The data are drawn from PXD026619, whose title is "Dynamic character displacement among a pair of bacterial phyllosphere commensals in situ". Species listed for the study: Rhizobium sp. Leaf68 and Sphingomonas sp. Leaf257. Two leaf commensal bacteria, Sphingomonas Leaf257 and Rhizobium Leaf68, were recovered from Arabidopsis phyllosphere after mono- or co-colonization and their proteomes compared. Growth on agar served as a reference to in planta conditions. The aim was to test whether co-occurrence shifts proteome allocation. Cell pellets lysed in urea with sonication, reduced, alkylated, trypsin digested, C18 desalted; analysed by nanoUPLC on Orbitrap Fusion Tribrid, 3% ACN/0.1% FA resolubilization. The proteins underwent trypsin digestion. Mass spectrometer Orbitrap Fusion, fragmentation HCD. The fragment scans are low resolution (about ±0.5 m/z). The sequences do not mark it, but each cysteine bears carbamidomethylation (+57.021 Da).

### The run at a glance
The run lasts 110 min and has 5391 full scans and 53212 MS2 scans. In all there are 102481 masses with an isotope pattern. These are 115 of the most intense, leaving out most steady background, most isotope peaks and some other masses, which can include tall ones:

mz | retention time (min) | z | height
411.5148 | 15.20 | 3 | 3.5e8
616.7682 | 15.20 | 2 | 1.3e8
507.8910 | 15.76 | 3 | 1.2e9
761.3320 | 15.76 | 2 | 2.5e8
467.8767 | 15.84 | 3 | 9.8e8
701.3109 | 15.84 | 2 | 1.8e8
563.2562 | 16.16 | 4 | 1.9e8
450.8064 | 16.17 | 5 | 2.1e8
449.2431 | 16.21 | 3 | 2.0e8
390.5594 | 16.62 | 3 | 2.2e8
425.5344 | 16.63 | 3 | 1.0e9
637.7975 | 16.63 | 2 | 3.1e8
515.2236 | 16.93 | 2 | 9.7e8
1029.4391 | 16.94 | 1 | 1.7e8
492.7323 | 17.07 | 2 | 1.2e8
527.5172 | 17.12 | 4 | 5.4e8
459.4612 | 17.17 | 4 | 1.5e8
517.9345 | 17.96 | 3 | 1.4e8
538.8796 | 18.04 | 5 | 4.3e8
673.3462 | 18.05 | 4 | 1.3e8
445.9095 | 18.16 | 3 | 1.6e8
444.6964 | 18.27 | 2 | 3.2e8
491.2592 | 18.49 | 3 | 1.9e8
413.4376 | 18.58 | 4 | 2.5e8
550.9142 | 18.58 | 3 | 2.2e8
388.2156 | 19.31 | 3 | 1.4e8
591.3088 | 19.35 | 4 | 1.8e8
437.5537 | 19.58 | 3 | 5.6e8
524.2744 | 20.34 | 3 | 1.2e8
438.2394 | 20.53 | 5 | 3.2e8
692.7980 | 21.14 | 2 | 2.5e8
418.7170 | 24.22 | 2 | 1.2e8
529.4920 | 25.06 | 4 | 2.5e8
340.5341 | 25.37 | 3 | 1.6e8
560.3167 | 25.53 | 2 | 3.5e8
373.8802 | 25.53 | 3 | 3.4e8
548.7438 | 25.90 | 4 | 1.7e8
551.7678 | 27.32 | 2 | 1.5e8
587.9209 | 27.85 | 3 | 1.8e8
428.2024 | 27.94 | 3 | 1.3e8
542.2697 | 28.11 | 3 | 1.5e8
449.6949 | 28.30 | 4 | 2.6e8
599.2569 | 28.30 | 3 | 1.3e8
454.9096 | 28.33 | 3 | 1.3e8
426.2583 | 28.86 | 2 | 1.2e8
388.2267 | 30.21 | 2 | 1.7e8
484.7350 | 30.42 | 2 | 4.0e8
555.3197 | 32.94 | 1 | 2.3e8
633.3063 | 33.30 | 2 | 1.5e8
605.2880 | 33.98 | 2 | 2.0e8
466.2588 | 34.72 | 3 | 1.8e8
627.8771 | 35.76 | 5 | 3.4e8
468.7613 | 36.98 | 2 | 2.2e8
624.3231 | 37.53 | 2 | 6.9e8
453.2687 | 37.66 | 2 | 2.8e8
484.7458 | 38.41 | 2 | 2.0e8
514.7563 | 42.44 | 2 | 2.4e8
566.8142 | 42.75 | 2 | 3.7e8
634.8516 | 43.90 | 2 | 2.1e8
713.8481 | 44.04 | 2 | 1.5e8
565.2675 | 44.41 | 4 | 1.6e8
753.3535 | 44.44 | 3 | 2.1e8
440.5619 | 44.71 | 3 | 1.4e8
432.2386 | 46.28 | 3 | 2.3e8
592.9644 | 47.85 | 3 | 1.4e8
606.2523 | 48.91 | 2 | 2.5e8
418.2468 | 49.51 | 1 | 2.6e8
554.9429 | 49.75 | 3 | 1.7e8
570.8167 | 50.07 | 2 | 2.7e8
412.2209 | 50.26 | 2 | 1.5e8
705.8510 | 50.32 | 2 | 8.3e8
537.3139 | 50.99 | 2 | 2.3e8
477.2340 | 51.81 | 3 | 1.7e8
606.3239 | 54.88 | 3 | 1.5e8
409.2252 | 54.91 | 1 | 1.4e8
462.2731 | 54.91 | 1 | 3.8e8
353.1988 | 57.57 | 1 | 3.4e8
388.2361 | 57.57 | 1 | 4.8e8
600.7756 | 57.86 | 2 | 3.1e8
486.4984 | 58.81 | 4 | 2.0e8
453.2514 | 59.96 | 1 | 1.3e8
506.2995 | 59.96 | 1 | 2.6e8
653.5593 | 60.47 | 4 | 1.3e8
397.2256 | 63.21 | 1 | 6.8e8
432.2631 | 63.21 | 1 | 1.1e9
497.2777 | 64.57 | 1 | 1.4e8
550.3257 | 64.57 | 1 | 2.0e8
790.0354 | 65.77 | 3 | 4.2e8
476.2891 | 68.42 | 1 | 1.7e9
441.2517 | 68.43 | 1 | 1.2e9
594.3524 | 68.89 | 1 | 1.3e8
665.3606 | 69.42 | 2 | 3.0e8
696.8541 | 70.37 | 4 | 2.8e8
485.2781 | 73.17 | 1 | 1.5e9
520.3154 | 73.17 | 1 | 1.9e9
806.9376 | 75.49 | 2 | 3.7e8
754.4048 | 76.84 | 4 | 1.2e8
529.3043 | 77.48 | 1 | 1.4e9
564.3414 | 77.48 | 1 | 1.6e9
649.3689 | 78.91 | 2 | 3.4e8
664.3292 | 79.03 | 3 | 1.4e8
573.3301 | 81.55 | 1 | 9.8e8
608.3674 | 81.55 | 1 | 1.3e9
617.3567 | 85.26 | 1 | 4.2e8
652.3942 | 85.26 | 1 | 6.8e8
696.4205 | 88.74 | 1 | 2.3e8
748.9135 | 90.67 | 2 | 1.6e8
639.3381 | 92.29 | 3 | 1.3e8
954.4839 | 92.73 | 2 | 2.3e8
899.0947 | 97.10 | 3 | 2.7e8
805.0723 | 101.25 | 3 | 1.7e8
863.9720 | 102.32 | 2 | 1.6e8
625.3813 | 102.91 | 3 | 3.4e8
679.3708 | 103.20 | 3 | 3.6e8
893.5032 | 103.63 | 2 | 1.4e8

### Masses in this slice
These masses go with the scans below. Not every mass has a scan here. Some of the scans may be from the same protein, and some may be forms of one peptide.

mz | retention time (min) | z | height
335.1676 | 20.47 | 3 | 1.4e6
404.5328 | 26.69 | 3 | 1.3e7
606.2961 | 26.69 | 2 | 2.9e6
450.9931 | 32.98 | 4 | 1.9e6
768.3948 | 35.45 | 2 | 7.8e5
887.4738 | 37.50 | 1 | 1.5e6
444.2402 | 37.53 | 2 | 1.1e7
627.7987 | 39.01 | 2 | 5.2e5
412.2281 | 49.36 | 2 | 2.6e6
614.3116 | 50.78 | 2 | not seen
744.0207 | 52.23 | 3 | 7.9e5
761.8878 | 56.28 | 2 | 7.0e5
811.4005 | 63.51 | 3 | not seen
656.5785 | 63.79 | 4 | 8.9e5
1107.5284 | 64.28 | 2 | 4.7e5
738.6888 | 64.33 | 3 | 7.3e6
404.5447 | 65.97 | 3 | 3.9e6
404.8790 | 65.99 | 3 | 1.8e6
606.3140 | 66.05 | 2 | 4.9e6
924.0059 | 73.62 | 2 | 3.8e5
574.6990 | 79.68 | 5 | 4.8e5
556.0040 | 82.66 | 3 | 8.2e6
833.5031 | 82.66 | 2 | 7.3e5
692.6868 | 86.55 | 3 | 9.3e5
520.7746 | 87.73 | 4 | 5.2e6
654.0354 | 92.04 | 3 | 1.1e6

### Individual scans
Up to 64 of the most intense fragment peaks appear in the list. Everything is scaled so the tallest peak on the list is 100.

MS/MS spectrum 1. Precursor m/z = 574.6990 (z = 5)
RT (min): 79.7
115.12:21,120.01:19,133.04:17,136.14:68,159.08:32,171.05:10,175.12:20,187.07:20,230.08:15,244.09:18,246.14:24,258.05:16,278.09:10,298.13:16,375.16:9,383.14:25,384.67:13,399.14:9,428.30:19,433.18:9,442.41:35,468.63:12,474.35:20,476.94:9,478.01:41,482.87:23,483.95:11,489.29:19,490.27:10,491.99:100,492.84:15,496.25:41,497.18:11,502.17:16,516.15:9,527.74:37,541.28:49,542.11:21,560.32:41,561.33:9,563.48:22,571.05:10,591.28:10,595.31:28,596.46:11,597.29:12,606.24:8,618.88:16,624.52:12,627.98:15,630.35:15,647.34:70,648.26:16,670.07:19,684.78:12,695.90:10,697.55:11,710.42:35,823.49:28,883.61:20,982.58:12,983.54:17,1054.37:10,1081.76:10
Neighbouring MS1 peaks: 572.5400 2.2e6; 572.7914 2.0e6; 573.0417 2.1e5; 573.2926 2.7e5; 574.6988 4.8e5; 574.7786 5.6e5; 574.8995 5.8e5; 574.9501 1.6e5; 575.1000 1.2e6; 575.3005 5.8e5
Peptide candidates:
- MKRPALSVVVPCYNEAACLDVLHAR [99%]
Assignments: Y immonium = 136.14, y1 = 175.12, y2 = 246.14, y5++ = 298.13, y3 = 383.14, b8++ = 442.41, b9++ = 491.99, y4 = 496.25, y4 13C = 497.18, y9++ = 527.74, b10++ = 541.28, y10++ = 563.48, precursor-H2O^5 = 571.05, y5 = 595.31, y5 13C = 596.46, y11++ = 627.98, b12++ = 670.07, y12++ = 684.78, b6 = 697.55, y6 = 710.42, y7 = 823.49, b8 = 883.61, b9 = 982.58, y8 = 983.54, b10 = 1081.76

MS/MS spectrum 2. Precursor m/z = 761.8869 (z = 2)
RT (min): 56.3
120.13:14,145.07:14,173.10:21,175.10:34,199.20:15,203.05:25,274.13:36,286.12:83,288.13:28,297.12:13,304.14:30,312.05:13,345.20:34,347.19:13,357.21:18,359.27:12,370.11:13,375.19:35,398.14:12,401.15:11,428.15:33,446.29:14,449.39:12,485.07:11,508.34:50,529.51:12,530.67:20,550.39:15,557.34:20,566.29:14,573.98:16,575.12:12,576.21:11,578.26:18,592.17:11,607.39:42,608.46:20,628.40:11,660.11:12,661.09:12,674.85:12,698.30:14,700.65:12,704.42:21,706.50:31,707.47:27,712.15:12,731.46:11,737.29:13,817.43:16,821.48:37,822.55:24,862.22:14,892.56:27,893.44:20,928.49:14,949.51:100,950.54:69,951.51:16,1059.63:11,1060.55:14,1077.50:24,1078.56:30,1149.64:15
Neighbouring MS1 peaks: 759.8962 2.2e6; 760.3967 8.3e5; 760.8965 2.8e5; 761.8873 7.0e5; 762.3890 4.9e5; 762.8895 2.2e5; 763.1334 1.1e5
Peptide candidates:
- ATMAAQGADVVYAVR [99%]
Assignments: a2 = 145.07, b2 = 173.10, y1 = 175.10, y2 = 274.13, b3-H2O = 286.12, b3 = 304.14, y3 = 345.20, a4 = 347.19, b4-H2O = 357.21, b4 = 375.19, b5-H2O = 428.15, b5 = 446.29, y4 = 508.34, b6-NH3 = 557.34, y5 = 607.39, y5 13C = 608.46, y6 = 706.50, b9 = 817.43, y7 = 821.48, y7 13C = 822.55, y8 = 892.56, y8 13C = 893.44, y9 = 949.51, y9 13C = 950.54, y10-NH3 = 1060.55, y10 = 1077.50

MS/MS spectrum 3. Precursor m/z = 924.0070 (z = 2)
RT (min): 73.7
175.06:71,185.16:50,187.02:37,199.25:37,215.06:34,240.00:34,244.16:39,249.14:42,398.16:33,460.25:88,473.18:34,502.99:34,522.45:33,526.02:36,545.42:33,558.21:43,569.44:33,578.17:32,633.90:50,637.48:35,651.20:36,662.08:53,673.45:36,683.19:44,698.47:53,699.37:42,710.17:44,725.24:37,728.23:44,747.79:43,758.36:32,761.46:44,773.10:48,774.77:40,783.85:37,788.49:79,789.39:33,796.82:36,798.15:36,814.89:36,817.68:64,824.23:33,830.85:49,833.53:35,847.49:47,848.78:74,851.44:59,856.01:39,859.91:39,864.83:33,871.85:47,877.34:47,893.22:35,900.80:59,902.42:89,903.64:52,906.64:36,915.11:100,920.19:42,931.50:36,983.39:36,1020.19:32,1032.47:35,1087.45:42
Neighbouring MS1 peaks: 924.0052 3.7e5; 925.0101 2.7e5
Peptide candidates: unidentified

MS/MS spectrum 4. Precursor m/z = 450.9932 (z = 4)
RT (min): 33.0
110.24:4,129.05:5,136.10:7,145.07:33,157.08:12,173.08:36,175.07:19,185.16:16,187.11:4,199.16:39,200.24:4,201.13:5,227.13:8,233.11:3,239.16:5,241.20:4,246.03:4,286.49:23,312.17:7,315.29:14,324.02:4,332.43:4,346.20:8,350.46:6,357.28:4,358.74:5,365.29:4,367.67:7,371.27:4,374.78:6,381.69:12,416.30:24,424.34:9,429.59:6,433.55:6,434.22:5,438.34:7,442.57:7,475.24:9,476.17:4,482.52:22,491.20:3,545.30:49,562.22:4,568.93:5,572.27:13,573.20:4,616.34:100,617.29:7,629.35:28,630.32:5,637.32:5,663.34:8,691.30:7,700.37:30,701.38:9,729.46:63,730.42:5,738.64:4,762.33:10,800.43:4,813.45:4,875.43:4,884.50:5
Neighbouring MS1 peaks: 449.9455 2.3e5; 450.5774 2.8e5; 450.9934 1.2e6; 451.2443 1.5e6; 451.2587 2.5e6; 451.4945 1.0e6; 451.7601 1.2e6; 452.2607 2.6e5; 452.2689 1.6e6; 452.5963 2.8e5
Peptide candidates:
- LIVTTHHDAIAGPYHR [99%]
Assignments: Y immonium = 136.10, y1-H2O = 157.08, y1 = 175.07, a2 = 199.16, b2 = 227.13, y2 = 312.17, y5++ = 315.29, y3 = 475.24, y3 13C = 476.17, y10++ = 568.93, y4 = 572.27, y4 13C = 573.20, y5 = 629.35, y5 13C = 630.32, y6 = 700.37, y6 13C = 701.38, y13-H2O++ = 729.46, y7 = 813.45, y8 = 884.50

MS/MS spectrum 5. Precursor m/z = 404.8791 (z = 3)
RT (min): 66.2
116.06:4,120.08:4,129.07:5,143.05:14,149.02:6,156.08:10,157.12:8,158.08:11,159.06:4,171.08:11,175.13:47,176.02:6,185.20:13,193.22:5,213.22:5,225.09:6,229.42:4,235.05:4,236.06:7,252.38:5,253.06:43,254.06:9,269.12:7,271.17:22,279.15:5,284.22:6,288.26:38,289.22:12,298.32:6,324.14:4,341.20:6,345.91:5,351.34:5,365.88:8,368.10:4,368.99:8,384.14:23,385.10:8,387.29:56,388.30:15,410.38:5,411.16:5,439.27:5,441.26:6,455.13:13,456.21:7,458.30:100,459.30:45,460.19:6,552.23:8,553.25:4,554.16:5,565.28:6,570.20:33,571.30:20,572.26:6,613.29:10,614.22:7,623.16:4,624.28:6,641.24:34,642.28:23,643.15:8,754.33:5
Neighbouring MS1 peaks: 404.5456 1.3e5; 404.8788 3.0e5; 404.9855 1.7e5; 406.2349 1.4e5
Peptide candidates:
- DHMADALAVLR selected as M+1 [99%]
Assignments: y1-NH3 = 158.08, y1 = 175.13, a2 = 225.09, b2-H2O = 235.05, b2 = 253.06, y2-NH3 = 271.17, y2 = 288.26, b3 = 384.14, b3 13C = 385.10, y3 = 387.29, y3 13C = 388.30, y4-NH3 = 441.26, b4 = 455.13, y4 = 458.30, b5-H2O = 552.23, b5 = 570.20, b6 = 641.24, b7 = 754.33

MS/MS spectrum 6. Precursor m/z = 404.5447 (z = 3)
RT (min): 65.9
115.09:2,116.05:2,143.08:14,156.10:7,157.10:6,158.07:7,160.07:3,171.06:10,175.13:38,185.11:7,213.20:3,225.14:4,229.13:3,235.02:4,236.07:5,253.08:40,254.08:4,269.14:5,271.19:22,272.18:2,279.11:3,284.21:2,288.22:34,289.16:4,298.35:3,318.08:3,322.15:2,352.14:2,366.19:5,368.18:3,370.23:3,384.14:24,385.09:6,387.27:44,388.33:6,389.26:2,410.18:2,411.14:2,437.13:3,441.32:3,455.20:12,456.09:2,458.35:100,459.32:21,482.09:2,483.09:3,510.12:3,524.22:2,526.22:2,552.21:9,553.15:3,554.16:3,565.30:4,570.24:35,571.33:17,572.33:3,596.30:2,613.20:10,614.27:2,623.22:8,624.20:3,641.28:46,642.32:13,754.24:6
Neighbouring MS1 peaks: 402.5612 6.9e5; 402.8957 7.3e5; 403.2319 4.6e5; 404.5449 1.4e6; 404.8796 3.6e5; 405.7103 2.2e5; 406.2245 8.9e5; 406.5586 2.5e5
Peptide candidates:
- DHMADALAVLR [99%]
Assignments: y1-NH3 = 158.07, y1 = 175.13, a2 = 225.14, b2 = 253.08, y2-NH3 = 271.19, y2 = 288.22, b3 = 384.14, b3 13C = 385.09, y3 = 387.27, y3 13C = 388.33, b4-H2O = 437.13, y4-NH3 = 441.32, b4 = 455.20, b4 13C = 456.09, y4 = 458.35, y4 13C = 459.32, b5-H2O = 552.21, b5-H2O 13C = 553.15, b5 = 570.24, a6 = 613.20, b6-H2O = 623.22, b6-H2O 13C = 624.20, b6 = 641.28, b6 13C = 642.32, b7 = 754.24

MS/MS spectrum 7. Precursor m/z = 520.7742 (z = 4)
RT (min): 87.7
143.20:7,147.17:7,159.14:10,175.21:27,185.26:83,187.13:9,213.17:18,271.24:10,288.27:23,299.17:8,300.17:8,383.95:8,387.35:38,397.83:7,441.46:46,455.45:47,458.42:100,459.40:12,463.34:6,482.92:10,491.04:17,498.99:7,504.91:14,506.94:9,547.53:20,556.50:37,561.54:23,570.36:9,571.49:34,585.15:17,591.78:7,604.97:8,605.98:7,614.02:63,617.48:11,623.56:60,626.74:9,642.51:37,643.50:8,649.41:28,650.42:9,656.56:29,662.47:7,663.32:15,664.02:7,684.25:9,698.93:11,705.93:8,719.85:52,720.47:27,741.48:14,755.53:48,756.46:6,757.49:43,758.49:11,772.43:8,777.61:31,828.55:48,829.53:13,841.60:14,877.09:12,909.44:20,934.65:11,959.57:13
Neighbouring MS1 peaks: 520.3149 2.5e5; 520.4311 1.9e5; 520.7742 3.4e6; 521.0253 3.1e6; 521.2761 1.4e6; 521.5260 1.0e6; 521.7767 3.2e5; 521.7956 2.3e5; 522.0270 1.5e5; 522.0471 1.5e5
Relative to scan 6, the neutral mass is about 868.46 Da heavier. Recurring here: scan 6's y1, y2, y3 and y4.
Peptide candidates:
- LVDAQWRDHMADALAVLR [99%]
Assignments: W immonium = 159.14, y1 = 175.21, a2 = 185.26, b2 = 213.17, y2-NH3 = 271.24, y2 = 288.27, a3 = 300.17, y3 = 387.35, y4 = 458.42, y4 13C = 459.40, b9++ or y14+++ = 561.54, y5 = 571.49, y15+++ = 585.15, y16+++ = 623.56, b10++ = 626.74, y6 = 642.51, y6 13C = 643.50, y17+++ = 656.56, b11++ = 662.47, b12++ = 719.85, b13++ = 755.53, y7 = 757.49, y7 13C = 758.49, y13++ = 777.61, y8 = 828.55, y8 13C = 829.53, y14++ = 841.60, y15++ = 877.09, y16++ = 934.65, y9 = 959.57

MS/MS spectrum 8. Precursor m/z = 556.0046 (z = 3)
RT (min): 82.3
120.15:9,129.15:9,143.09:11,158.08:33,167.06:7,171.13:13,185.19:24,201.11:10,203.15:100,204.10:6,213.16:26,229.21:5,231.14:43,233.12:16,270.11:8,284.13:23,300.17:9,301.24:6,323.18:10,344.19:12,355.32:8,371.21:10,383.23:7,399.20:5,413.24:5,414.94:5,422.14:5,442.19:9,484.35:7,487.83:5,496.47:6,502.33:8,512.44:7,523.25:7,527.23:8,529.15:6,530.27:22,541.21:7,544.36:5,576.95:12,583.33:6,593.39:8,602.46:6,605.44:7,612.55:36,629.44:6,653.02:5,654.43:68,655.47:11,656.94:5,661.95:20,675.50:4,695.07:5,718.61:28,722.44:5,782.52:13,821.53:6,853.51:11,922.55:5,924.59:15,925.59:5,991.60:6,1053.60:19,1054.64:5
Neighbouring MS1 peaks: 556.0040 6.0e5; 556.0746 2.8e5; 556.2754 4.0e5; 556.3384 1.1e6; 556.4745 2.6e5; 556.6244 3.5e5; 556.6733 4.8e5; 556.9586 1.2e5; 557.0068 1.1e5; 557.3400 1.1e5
Peptide candidates:
- MVLVAVEAAKPPKVTL [99%]
Assignments: a2 = 203.15, b2 = 231.14, y2 = 233.12, b3 = 344.19, y10++ = 527.23, y11++ = 576.95, y12++ = 612.55, y6 = 654.43, y6 13C = 655.47, y13++ = 661.95, y14++ = 718.61, y7 = 782.52, y8 = 853.51, y9 = 924.59, y9 13C = 925.59, y10 = 1053.60, y10 13C = 1054.64

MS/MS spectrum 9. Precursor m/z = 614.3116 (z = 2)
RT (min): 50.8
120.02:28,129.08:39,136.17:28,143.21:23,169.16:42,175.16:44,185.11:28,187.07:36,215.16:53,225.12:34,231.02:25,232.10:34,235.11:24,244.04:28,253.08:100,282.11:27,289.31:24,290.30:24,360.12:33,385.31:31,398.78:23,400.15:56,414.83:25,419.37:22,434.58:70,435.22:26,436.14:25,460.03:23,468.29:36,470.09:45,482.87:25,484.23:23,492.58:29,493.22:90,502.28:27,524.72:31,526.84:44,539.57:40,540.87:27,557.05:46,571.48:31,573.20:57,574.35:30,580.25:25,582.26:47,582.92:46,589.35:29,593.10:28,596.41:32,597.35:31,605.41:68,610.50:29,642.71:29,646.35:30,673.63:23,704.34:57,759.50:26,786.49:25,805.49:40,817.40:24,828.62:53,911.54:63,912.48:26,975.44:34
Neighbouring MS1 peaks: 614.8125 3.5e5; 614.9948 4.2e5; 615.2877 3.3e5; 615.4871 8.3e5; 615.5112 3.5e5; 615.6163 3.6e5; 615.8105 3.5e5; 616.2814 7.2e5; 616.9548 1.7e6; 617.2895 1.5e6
Compared with scan 6, the neutral mass is about 16.00 Da heavier. The peaks in common include scan 6's b2 and y1. Moved by the same mass: scan 6's b3 to 400.15.
Peptide candidates:
- DHM(+15.99)ADALAVLR [99%]
Assignments: y1 = 175.16, a2 = 225.12, b2-H2O = 235.11, b2 = 253.08, b3 = 400.15, y8++ = 414.83, y10++ = 557.05, y5 = 571.48, precursor-H2O++ = 605.41, y8 = 828.62, y9 = 975.44

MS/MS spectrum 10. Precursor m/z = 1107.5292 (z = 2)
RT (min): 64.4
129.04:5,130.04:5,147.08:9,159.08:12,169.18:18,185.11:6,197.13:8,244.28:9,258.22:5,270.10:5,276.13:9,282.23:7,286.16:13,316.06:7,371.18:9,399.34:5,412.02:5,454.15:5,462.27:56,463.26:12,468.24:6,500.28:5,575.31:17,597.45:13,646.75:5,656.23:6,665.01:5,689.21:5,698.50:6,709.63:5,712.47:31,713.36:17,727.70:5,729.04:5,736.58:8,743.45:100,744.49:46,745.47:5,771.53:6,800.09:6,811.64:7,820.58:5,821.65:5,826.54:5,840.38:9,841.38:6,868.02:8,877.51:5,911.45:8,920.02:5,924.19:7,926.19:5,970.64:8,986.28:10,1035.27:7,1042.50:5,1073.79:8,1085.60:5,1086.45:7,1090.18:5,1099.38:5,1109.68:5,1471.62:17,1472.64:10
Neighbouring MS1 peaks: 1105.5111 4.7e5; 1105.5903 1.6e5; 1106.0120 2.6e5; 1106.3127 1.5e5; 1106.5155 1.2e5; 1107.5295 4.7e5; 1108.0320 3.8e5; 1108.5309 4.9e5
Peptide candidates:
- TLREPDQAMADAGDPAIWEK [99%]
Assignments: y1-H2O = 129.04, y1-NH3 = 130.04, y1 = 147.08, W immonium = 159.08, b2-H2O = 197.13, y2-H2O = 258.22, y2 = 276.13, b3 = 371.18, y3 = 462.27, y3 13C = 463.26, b4 = 500.28, y4 = 575.31, b5 = 597.45, b6 = 712.47, b6 13C = 713.36, b14++ = 736.58, y6 = 743.45, y6 13C = 744.49, b7 = 840.38, b8 = 911.45, y9 = 986.28, b9 = 1042.50, a10 = 1085.60, b14 = 1471.62, b14 13C = 1472.64

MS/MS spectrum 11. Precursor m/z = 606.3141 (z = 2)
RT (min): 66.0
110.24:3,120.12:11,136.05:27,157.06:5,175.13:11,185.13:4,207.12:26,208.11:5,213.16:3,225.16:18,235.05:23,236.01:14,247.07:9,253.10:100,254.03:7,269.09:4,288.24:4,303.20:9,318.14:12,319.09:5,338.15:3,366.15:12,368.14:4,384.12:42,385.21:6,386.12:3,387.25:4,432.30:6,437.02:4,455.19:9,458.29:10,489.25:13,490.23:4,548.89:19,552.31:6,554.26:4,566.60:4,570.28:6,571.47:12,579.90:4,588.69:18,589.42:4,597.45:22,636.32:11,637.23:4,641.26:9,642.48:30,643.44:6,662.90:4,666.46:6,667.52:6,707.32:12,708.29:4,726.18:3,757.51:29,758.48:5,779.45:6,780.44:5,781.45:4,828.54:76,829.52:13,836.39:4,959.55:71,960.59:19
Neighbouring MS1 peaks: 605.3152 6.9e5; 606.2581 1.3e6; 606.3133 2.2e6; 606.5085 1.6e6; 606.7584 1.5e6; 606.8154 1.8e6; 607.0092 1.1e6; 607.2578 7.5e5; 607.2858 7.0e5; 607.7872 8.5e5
Same neutral mass as scan 6, in a different charge state and at about the same time. The peaks in common include that scan's b3, b4, b5, b6, y1, y2, y3 and y4.
Peptide candidates:
- DHMADALAVLR [99%]
Assignments: y1-H2O = 157.06, y1 = 175.13, a2 = 225.16, b2-H2O = 235.05, b2 = 253.10, y2 = 288.24, b3-H2O = 366.15, b3 = 384.12, b3 13C = 385.21, y3 = 387.25, b4 = 455.19, y4 = 458.29, y10++ = 548.89, b5-H2O = 552.31, b5 = 570.28, y5 = 571.47, precursor-H2O++ = 597.45, b6 = 641.26, y6 = 642.48, y6 13C = 643.44, y7 = 757.51, y7 13C = 758.48, y8 = 828.54, y8 13C = 829.52, y9 = 959.55, y9 13C = 960.59

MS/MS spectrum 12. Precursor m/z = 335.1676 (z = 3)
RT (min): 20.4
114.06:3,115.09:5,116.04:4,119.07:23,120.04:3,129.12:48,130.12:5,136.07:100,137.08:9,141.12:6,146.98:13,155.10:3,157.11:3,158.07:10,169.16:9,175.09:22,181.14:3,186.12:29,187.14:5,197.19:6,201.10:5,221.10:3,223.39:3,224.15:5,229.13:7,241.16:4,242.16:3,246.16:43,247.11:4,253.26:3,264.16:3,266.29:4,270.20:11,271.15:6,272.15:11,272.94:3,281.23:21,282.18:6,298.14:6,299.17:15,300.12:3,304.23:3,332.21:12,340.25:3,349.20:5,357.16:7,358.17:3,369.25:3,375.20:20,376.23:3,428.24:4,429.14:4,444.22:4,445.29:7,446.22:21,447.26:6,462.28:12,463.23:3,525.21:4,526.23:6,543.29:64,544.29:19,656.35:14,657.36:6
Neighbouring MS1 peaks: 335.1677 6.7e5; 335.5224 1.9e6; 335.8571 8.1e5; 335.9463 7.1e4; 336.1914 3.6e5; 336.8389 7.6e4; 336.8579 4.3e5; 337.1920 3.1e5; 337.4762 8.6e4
Peptide candidates: unknown

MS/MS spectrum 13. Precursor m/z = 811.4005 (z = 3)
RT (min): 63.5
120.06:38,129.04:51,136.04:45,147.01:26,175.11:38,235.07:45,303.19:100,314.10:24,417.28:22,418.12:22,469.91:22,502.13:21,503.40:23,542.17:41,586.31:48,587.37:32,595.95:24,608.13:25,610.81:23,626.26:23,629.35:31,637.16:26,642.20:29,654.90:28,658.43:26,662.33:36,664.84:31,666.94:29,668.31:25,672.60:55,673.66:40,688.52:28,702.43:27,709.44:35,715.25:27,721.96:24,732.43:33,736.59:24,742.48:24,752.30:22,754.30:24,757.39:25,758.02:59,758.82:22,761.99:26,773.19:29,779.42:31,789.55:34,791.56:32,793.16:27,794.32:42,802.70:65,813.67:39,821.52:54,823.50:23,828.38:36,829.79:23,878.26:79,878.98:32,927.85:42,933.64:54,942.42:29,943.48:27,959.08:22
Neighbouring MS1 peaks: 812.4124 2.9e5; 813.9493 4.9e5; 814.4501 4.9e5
Peptide candidates: no peptide assigned

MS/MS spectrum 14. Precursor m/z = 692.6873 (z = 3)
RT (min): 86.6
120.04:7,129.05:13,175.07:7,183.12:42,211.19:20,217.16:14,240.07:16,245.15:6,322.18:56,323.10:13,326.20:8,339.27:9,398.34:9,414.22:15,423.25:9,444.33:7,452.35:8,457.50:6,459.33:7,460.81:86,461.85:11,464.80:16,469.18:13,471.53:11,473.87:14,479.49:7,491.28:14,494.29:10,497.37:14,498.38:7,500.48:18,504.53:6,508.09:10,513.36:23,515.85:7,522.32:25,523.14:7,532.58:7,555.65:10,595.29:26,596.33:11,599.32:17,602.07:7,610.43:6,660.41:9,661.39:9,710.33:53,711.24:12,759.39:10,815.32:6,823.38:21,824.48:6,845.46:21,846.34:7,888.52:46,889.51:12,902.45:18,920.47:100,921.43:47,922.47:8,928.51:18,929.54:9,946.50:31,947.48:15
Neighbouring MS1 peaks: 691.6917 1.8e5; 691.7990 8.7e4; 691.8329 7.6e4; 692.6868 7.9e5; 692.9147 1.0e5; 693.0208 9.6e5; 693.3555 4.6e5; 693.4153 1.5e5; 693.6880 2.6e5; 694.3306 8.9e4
Peptide candidates:
- MLDRLTDTPIPLDTGDFR [99%]
Assignments: F immonium = 120.04, y1 = 175.07, a2 = 217.16, b2 = 245.15, y2 = 322.18, b7++ = 423.25, y8++ = 460.81, b8++ = 473.87, y4 = 494.29, b9-H2O++ = 513.36, b9++ = 522.32, y5 = 595.29, y5 13C = 596.33, y6 = 710.33, y6 13C = 711.24, y7 = 823.38, y7 13C = 824.48, b7 = 845.46, b7 13C = 846.34, y8-H2O = 902.45, y8 = 920.47, y8 13C = 921.43, b8-H2O = 928.51, b8-H2O 13C = 929.54, b8 = 946.50, b8 13C = 947.48

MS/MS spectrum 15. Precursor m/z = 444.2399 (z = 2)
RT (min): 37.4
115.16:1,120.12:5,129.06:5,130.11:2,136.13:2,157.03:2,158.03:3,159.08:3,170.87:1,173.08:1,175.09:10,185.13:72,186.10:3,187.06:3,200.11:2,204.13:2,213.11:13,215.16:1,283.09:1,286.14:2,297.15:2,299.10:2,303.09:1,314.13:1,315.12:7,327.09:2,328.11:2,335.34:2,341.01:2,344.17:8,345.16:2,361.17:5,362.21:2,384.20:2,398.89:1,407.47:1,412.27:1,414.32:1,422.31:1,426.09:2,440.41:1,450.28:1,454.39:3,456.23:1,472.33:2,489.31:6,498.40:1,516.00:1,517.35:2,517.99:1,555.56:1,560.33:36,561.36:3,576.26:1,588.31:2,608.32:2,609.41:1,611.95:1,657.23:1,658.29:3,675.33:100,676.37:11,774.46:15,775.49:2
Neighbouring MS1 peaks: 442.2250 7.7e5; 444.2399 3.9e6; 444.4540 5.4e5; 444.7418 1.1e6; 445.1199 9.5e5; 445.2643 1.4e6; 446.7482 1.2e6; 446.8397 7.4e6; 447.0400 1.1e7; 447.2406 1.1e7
Peptide candidates:
- LVDAQWR [99%]
Assignments: y1-NH3 = 158.03, W immonium = 159.08, y1 = 175.09, a2 = 185.13, b2 = 213.11, b3 = 328.11, y2-NH3 = 344.17, y2 = 361.17, y2 13C = 362.21, y3-NH3 = 472.33, y3 = 489.31, y4 = 560.33, y4 13C = 561.36, y5-NH3 = 658.29, y5 = 675.33, y5 13C = 676.37, y6 = 774.46, y6 13C = 775.49

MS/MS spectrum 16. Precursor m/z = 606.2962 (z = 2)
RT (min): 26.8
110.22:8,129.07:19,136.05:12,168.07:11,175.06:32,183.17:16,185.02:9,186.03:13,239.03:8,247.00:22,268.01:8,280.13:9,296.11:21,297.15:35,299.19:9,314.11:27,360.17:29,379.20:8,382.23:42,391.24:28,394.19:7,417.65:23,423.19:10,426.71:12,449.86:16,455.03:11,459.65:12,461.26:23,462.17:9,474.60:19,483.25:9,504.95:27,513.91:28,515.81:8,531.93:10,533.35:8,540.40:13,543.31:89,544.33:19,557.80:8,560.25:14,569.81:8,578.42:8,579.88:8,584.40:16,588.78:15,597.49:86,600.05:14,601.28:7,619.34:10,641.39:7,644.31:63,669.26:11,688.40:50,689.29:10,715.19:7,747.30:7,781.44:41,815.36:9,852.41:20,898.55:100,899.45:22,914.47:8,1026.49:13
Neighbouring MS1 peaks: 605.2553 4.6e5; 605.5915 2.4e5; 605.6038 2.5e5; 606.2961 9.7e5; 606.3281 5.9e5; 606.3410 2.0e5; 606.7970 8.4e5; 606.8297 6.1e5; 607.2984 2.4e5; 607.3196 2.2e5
Peptide candidates:
- MDIAHTPAAER [99%]
Assignments: y1 = 175.06, b2 = 247.00, b3 = 360.17, y7-H2O++ = 382.23, y7++ = 391.24, y8++ = 426.71, y9++ = 483.25, y5 = 543.31, y5 13C = 544.33, precursor-H2O++ = 597.49, a6 = 641.39, y6 = 644.31, b6 = 669.26, y7 = 781.44, y8 = 852.41

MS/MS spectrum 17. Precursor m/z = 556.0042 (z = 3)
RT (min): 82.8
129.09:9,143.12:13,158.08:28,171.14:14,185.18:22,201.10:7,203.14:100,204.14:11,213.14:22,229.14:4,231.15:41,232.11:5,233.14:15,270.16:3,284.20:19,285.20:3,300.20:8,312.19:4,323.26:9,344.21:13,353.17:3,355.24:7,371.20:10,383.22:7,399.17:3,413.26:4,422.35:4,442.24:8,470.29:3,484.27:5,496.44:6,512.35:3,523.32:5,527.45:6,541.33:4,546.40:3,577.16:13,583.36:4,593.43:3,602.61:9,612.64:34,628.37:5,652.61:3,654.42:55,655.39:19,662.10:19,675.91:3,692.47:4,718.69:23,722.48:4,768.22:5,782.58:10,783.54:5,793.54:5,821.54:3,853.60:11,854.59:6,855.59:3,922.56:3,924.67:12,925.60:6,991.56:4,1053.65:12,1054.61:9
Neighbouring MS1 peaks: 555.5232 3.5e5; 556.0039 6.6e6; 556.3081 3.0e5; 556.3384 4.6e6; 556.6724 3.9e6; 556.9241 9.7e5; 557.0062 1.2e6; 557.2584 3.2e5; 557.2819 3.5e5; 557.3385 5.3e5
The same precursor as scan 8 and at about the same time. Recurring here: that scan's y8, y9, y10, y10++, y11++, y12++, y13++ and y14++.
Peptide candidates:
- MVLVAVEAAKPPKVTL [99%]
Assignments: a2 = 203.14, b2-H2O = 213.14, b2 = 231.15, y2 = 233.14, b3 = 344.21, y10++ = 527.45, y11++ = 577.16, y12++ = 612.64, y6 = 654.42, y6 13C = 655.39, y13++ = 662.10, y14++ = 718.69, y7 = 782.58, y7 13C = 783.54, y8 = 853.60, y8 13C = 854.59, y9 = 924.67, y9 13C = 925.60, y10 = 1053.65, y10 13C = 1054.61

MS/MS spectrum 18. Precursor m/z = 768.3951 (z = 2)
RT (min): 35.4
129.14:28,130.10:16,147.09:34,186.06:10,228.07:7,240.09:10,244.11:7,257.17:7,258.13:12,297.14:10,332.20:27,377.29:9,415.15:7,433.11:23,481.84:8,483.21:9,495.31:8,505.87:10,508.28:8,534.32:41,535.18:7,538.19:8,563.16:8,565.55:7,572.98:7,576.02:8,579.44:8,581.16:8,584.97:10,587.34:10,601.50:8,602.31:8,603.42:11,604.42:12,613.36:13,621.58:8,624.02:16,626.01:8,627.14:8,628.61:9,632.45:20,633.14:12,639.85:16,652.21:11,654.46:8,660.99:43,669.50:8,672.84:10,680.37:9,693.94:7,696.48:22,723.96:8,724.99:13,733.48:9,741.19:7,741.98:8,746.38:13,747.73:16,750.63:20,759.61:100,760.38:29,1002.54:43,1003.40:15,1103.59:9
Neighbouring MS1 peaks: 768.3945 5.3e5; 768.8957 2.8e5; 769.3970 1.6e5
Peptide candidates: not identified

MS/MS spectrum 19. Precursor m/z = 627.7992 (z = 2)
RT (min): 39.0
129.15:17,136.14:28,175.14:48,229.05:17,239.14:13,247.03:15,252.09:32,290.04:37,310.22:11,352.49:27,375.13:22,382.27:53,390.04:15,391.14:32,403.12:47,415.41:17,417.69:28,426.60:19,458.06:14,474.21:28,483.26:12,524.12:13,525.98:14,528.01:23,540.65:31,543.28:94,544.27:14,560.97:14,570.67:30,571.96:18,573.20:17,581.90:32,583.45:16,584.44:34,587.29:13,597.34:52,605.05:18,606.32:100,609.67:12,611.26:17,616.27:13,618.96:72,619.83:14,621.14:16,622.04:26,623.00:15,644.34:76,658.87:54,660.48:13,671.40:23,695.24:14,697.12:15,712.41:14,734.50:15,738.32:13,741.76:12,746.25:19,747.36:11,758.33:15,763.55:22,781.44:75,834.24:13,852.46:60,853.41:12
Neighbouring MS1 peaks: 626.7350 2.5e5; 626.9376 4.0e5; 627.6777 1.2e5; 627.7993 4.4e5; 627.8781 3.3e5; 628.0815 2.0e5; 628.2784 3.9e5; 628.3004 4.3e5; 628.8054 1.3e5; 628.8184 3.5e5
Against scan 16, this peptide measures about 43.01 Da heavier. Shared peaks include scan 16's y1, y5, y6, y7, y7++, y8 and y9++. Moved by the same mass: that scan's b2 to 290.04, b3 to 403.12, b6 to 712.41.
Peptide candidates:
- (+43.01)-MDIAHTPAAER [85%]
Assignments: y1 = 175.14, b2 = 290.04, a3 or y3 = 375.13, y7++ = 391.14, b3 = 403.12, b4 = 474.21, y9++ = 483.26, y10++ or b10++ = 540.65, y5 = 543.28, y5 13C = 544.27, b5 = 611.26, precursor-H2O++ = 618.96, y6 = 644.34, b6 = 712.41, y7 = 781.44, y8 = 852.46, y8 13C = 853.41

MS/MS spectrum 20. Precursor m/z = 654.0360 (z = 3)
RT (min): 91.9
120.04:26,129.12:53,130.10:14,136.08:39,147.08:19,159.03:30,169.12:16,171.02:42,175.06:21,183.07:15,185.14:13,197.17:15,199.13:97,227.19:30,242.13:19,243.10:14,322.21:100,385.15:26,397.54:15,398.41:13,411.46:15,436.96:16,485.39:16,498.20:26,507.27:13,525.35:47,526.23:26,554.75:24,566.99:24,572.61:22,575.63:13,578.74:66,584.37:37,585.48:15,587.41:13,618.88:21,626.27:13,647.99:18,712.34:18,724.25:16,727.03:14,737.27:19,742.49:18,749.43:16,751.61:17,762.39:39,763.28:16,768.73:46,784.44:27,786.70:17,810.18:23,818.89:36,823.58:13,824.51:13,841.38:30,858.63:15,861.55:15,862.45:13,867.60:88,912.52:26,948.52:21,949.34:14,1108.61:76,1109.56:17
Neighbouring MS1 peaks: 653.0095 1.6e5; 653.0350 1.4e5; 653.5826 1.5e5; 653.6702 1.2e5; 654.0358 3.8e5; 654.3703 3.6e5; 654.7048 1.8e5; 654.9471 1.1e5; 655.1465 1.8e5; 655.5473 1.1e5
Peptide candidates:
- LIPTGELKPVAGTVFDFR [99%]
Assignments: F immonium = 120.04, y1 = 175.06, a2 = 199.13, b2 = 227.19, y2 = 322.21, y10++ = 554.75, y16+++ = 578.74, y4 = 584.37, y4 13C = 585.48, y11++ = 618.88, b15++ = 762.39, y14++ = 768.73, y6 = 784.44, y15++ = 818.89, y7 = 841.38, y16-H2O++ = 858.63, y16++ = 867.60, y8 = 912.52, y10 = 1108.61, y10 13C = 1109.56

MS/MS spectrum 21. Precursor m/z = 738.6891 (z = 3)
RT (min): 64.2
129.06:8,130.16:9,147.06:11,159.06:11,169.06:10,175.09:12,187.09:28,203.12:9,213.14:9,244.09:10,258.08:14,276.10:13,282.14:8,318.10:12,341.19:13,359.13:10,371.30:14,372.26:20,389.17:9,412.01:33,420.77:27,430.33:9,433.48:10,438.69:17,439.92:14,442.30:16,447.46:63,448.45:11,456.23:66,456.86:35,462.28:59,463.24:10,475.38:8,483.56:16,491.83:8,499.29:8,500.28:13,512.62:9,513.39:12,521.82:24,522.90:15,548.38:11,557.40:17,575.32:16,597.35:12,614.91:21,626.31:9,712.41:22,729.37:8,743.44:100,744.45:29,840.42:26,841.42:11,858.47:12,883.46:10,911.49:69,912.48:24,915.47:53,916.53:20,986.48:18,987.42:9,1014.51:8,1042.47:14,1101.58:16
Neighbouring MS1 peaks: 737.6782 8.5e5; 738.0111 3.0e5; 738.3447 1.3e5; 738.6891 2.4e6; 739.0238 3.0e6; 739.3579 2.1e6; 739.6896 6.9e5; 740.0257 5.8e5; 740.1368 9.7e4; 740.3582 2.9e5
The same neutral mass as scan 10, in a different charge state and at about the same time. Shared peaks include scan 10's b8, b9, y1, y2, y3, y4, y6 and y9.
Peptide candidates:
- TLREPDQAMADAGDPAIWEK [99%]
Assignments: y1-NH3 = 130.16, y1 = 147.06, W immonium = 159.06, y2 = 276.10, b3 = 371.30, y6++ = 372.26, b7++ = 420.77, b8++ = 456.23, y3 = 462.28, y3 13C = 463.24, b4 = 500.28, b9++ = 521.82, b10-H2O++ = 548.38, b10++ or y4-H2O = 557.40, y4 = 575.32, b5 = 597.35, b11++ = 614.91, b6 = 712.41, y6 = 743.44, y6 13C = 744.45, b7 = 840.42, y7 = 858.47, a8 = 883.46, b8 = 911.49, b8 13C = 912.48, y8 = 915.47, y8 13C = 916.53, y9 = 986.48, y9 13C = 987.42, a9 = 1014.51, b9 = 1042.47, y10 = 1101.58

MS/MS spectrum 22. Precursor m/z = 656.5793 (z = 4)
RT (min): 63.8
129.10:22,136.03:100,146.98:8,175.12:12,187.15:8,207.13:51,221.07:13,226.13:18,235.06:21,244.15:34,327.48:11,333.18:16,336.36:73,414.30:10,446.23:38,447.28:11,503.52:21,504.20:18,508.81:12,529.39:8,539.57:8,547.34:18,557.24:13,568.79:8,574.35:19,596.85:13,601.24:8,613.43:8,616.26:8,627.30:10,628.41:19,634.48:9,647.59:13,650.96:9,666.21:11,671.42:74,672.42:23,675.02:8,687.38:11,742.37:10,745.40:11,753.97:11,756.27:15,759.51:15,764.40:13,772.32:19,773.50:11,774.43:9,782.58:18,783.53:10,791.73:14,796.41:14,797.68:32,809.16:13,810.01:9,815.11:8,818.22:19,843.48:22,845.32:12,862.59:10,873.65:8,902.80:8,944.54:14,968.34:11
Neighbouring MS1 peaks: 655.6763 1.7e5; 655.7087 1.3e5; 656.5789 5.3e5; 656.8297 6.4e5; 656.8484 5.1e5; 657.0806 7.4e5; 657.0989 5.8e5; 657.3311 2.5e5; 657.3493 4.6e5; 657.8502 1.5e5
Peptide candidates:
- YGQGYDHNFALDKGLTATPQLSAR [99%]
Assignments: Y immonium = 136.03, y1 = 175.12, b2 = 221.07, y3 = 333.18, y6++ = 336.36, y4 = 446.23, y4 13C = 447.28, y10++ = 529.39, y5 = 574.35, b6-H2O = 666.21, y6 = 671.42, y6 13C = 672.42, y7 = 772.32, y7 13C = 773.50, y8 = 843.48, y16++ = 845.32, y9 = 944.54

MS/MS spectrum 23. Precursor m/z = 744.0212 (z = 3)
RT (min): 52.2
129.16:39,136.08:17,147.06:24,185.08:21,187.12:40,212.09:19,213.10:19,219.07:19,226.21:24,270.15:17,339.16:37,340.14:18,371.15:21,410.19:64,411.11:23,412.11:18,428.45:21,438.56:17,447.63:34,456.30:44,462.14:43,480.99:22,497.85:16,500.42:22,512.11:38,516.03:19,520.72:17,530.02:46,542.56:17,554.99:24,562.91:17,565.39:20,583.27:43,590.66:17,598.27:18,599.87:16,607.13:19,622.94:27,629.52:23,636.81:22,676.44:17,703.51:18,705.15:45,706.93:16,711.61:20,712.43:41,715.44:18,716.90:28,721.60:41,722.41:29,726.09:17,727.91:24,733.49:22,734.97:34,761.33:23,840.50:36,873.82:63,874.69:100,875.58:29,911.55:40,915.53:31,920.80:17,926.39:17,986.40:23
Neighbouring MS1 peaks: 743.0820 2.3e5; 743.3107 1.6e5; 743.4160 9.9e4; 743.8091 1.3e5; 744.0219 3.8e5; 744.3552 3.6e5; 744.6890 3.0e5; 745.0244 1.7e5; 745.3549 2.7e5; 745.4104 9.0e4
Relative to scan 21, the neutral mass is about 16.00 Da heavier. The peaks in common include that scan's b4, b6, b7, b8, b8++, y1, y3 and y8. Shifted by that mass, divided by the ion's charge: that scan's b9++ to 530.02, b11++ to 622.94.
Peptide candidates:
- TLREPDQAM(+15.99)ADAGDPAIWEK [99%]
Assignments: y1-H2O = 129.16, y1 = 147.06, a2 = 187.12, b8++ = 456.30, y3 = 462.14, b4 = 500.42, b9++ = 530.02, b10++ = 565.39, b11++ = 622.94, b6 = 712.43, b7 = 840.50, b8 = 911.55, y8 = 915.53

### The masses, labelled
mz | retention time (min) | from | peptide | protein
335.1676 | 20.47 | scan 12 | unlabelled | -
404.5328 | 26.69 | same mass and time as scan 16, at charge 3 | MDIAHTPAAER | Uncharacterized protein (A0A7Y7QVR5)
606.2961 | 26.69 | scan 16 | MDIAHTPAAER | Uncharacterized protein (A0A7Y7QVR5)
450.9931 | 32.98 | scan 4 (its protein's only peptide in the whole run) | LIVTTHHDAIAGPYHR | AcrB/AcrD/AcrF family protein (A0ABU5LR77) (rests on one peptide)
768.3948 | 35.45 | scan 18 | unlabelled | -
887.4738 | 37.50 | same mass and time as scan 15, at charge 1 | LVDAQWR | Uncharacterized protein (A0A7Y7QVR5)
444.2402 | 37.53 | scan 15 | LVDAQWR | Uncharacterized protein (A0A7Y7QVR5)
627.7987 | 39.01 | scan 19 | (+43.01)-MDIAHTPAAER | Uncharacterized protein (A0A7Y7QVR5)
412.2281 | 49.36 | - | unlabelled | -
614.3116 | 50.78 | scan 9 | DHM(+15.99)ADALAVLR | Uncharacterized protein (A0A7Y7QVR5)
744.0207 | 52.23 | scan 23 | TLREPDQAM(+15.99)ADAGDPAIWEK | Uncharacterized protein (A0A7Y7QVR5)
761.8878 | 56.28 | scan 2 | ATMAAQGADVVYAVR | Glycosyltransferase (A0A147HU47)
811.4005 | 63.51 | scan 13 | unlabelled | -
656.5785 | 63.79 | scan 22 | YGQGYDHNFALDKGLTATPQLSAR | Aldose 1-epimerase (A0ABU5LNA4)
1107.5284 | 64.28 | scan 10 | TLREPDQAMADAGDPAIWEK | Uncharacterized protein (A0A7Y7QVR5)
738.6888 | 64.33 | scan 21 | TLREPDQAMADAGDPAIWEK | Uncharacterized protein (A0A7Y7QVR5)
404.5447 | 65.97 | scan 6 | DHMADALAVLR | Uncharacterized protein (A0A7Y7QVR5)
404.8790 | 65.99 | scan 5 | DHMADALAVLR selected as M+1 | Uncharacterized protein (A0A7Y7QVR5)
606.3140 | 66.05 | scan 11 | DHMADALAVLR | Uncharacterized protein (A0A7Y7QVR5)
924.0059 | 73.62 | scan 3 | unlabelled | -
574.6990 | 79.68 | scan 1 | MKRPALSVVVPCYNEAACLDVLHAR | Glycosyltransferase (A0A147HU47)
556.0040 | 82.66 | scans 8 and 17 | MVLVAVEAAKPPKVTL | Uncharacterized protein (A0A7Y7QVR5)
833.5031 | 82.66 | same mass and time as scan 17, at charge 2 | MVLVAVEAAKPPKVTL | Uncharacterized protein (A0A7Y7QVR5)
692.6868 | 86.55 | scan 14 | MLDRLTDTPIPLDTGDFR | Glycosyltransferase (A0A147HU47)
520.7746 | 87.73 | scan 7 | LVDAQWRDHMADALAVLR | Uncharacterized protein (A0A7Y7QVR5)
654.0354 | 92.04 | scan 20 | LIPTGELKPVAGTVFDFR | Aldose 1-epimerase (A0ABU5LNA4)

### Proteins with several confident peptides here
- Scans 1, 2 and 14: 3 peptides of Glycosyltransferase (NS319_14000, A0A147HU47, Sphingomonas sanguinis). These scans cover residues 1-25, 111-125 and 145-162 of its 330 residues.
- Scans 5, 6, 7, 8, 9, 10, 11, 15, 16, 17, 19, 21 and 23: 6 peptides of Uncharacterized protein (HKX05_10815, A0A7Y7QVR5, Sphingomonas sanguinis). These scans cover residues 1-11 and 35-88 of its 88 residues.
- Scans 20 and 22: 2 peptides of Aldose 1-epimerase (N4G62_05120, A0ABU5LNA4, Sphingomonas sanguinis). These scans cover residues 221-238 and 257-280 of its 364 residues.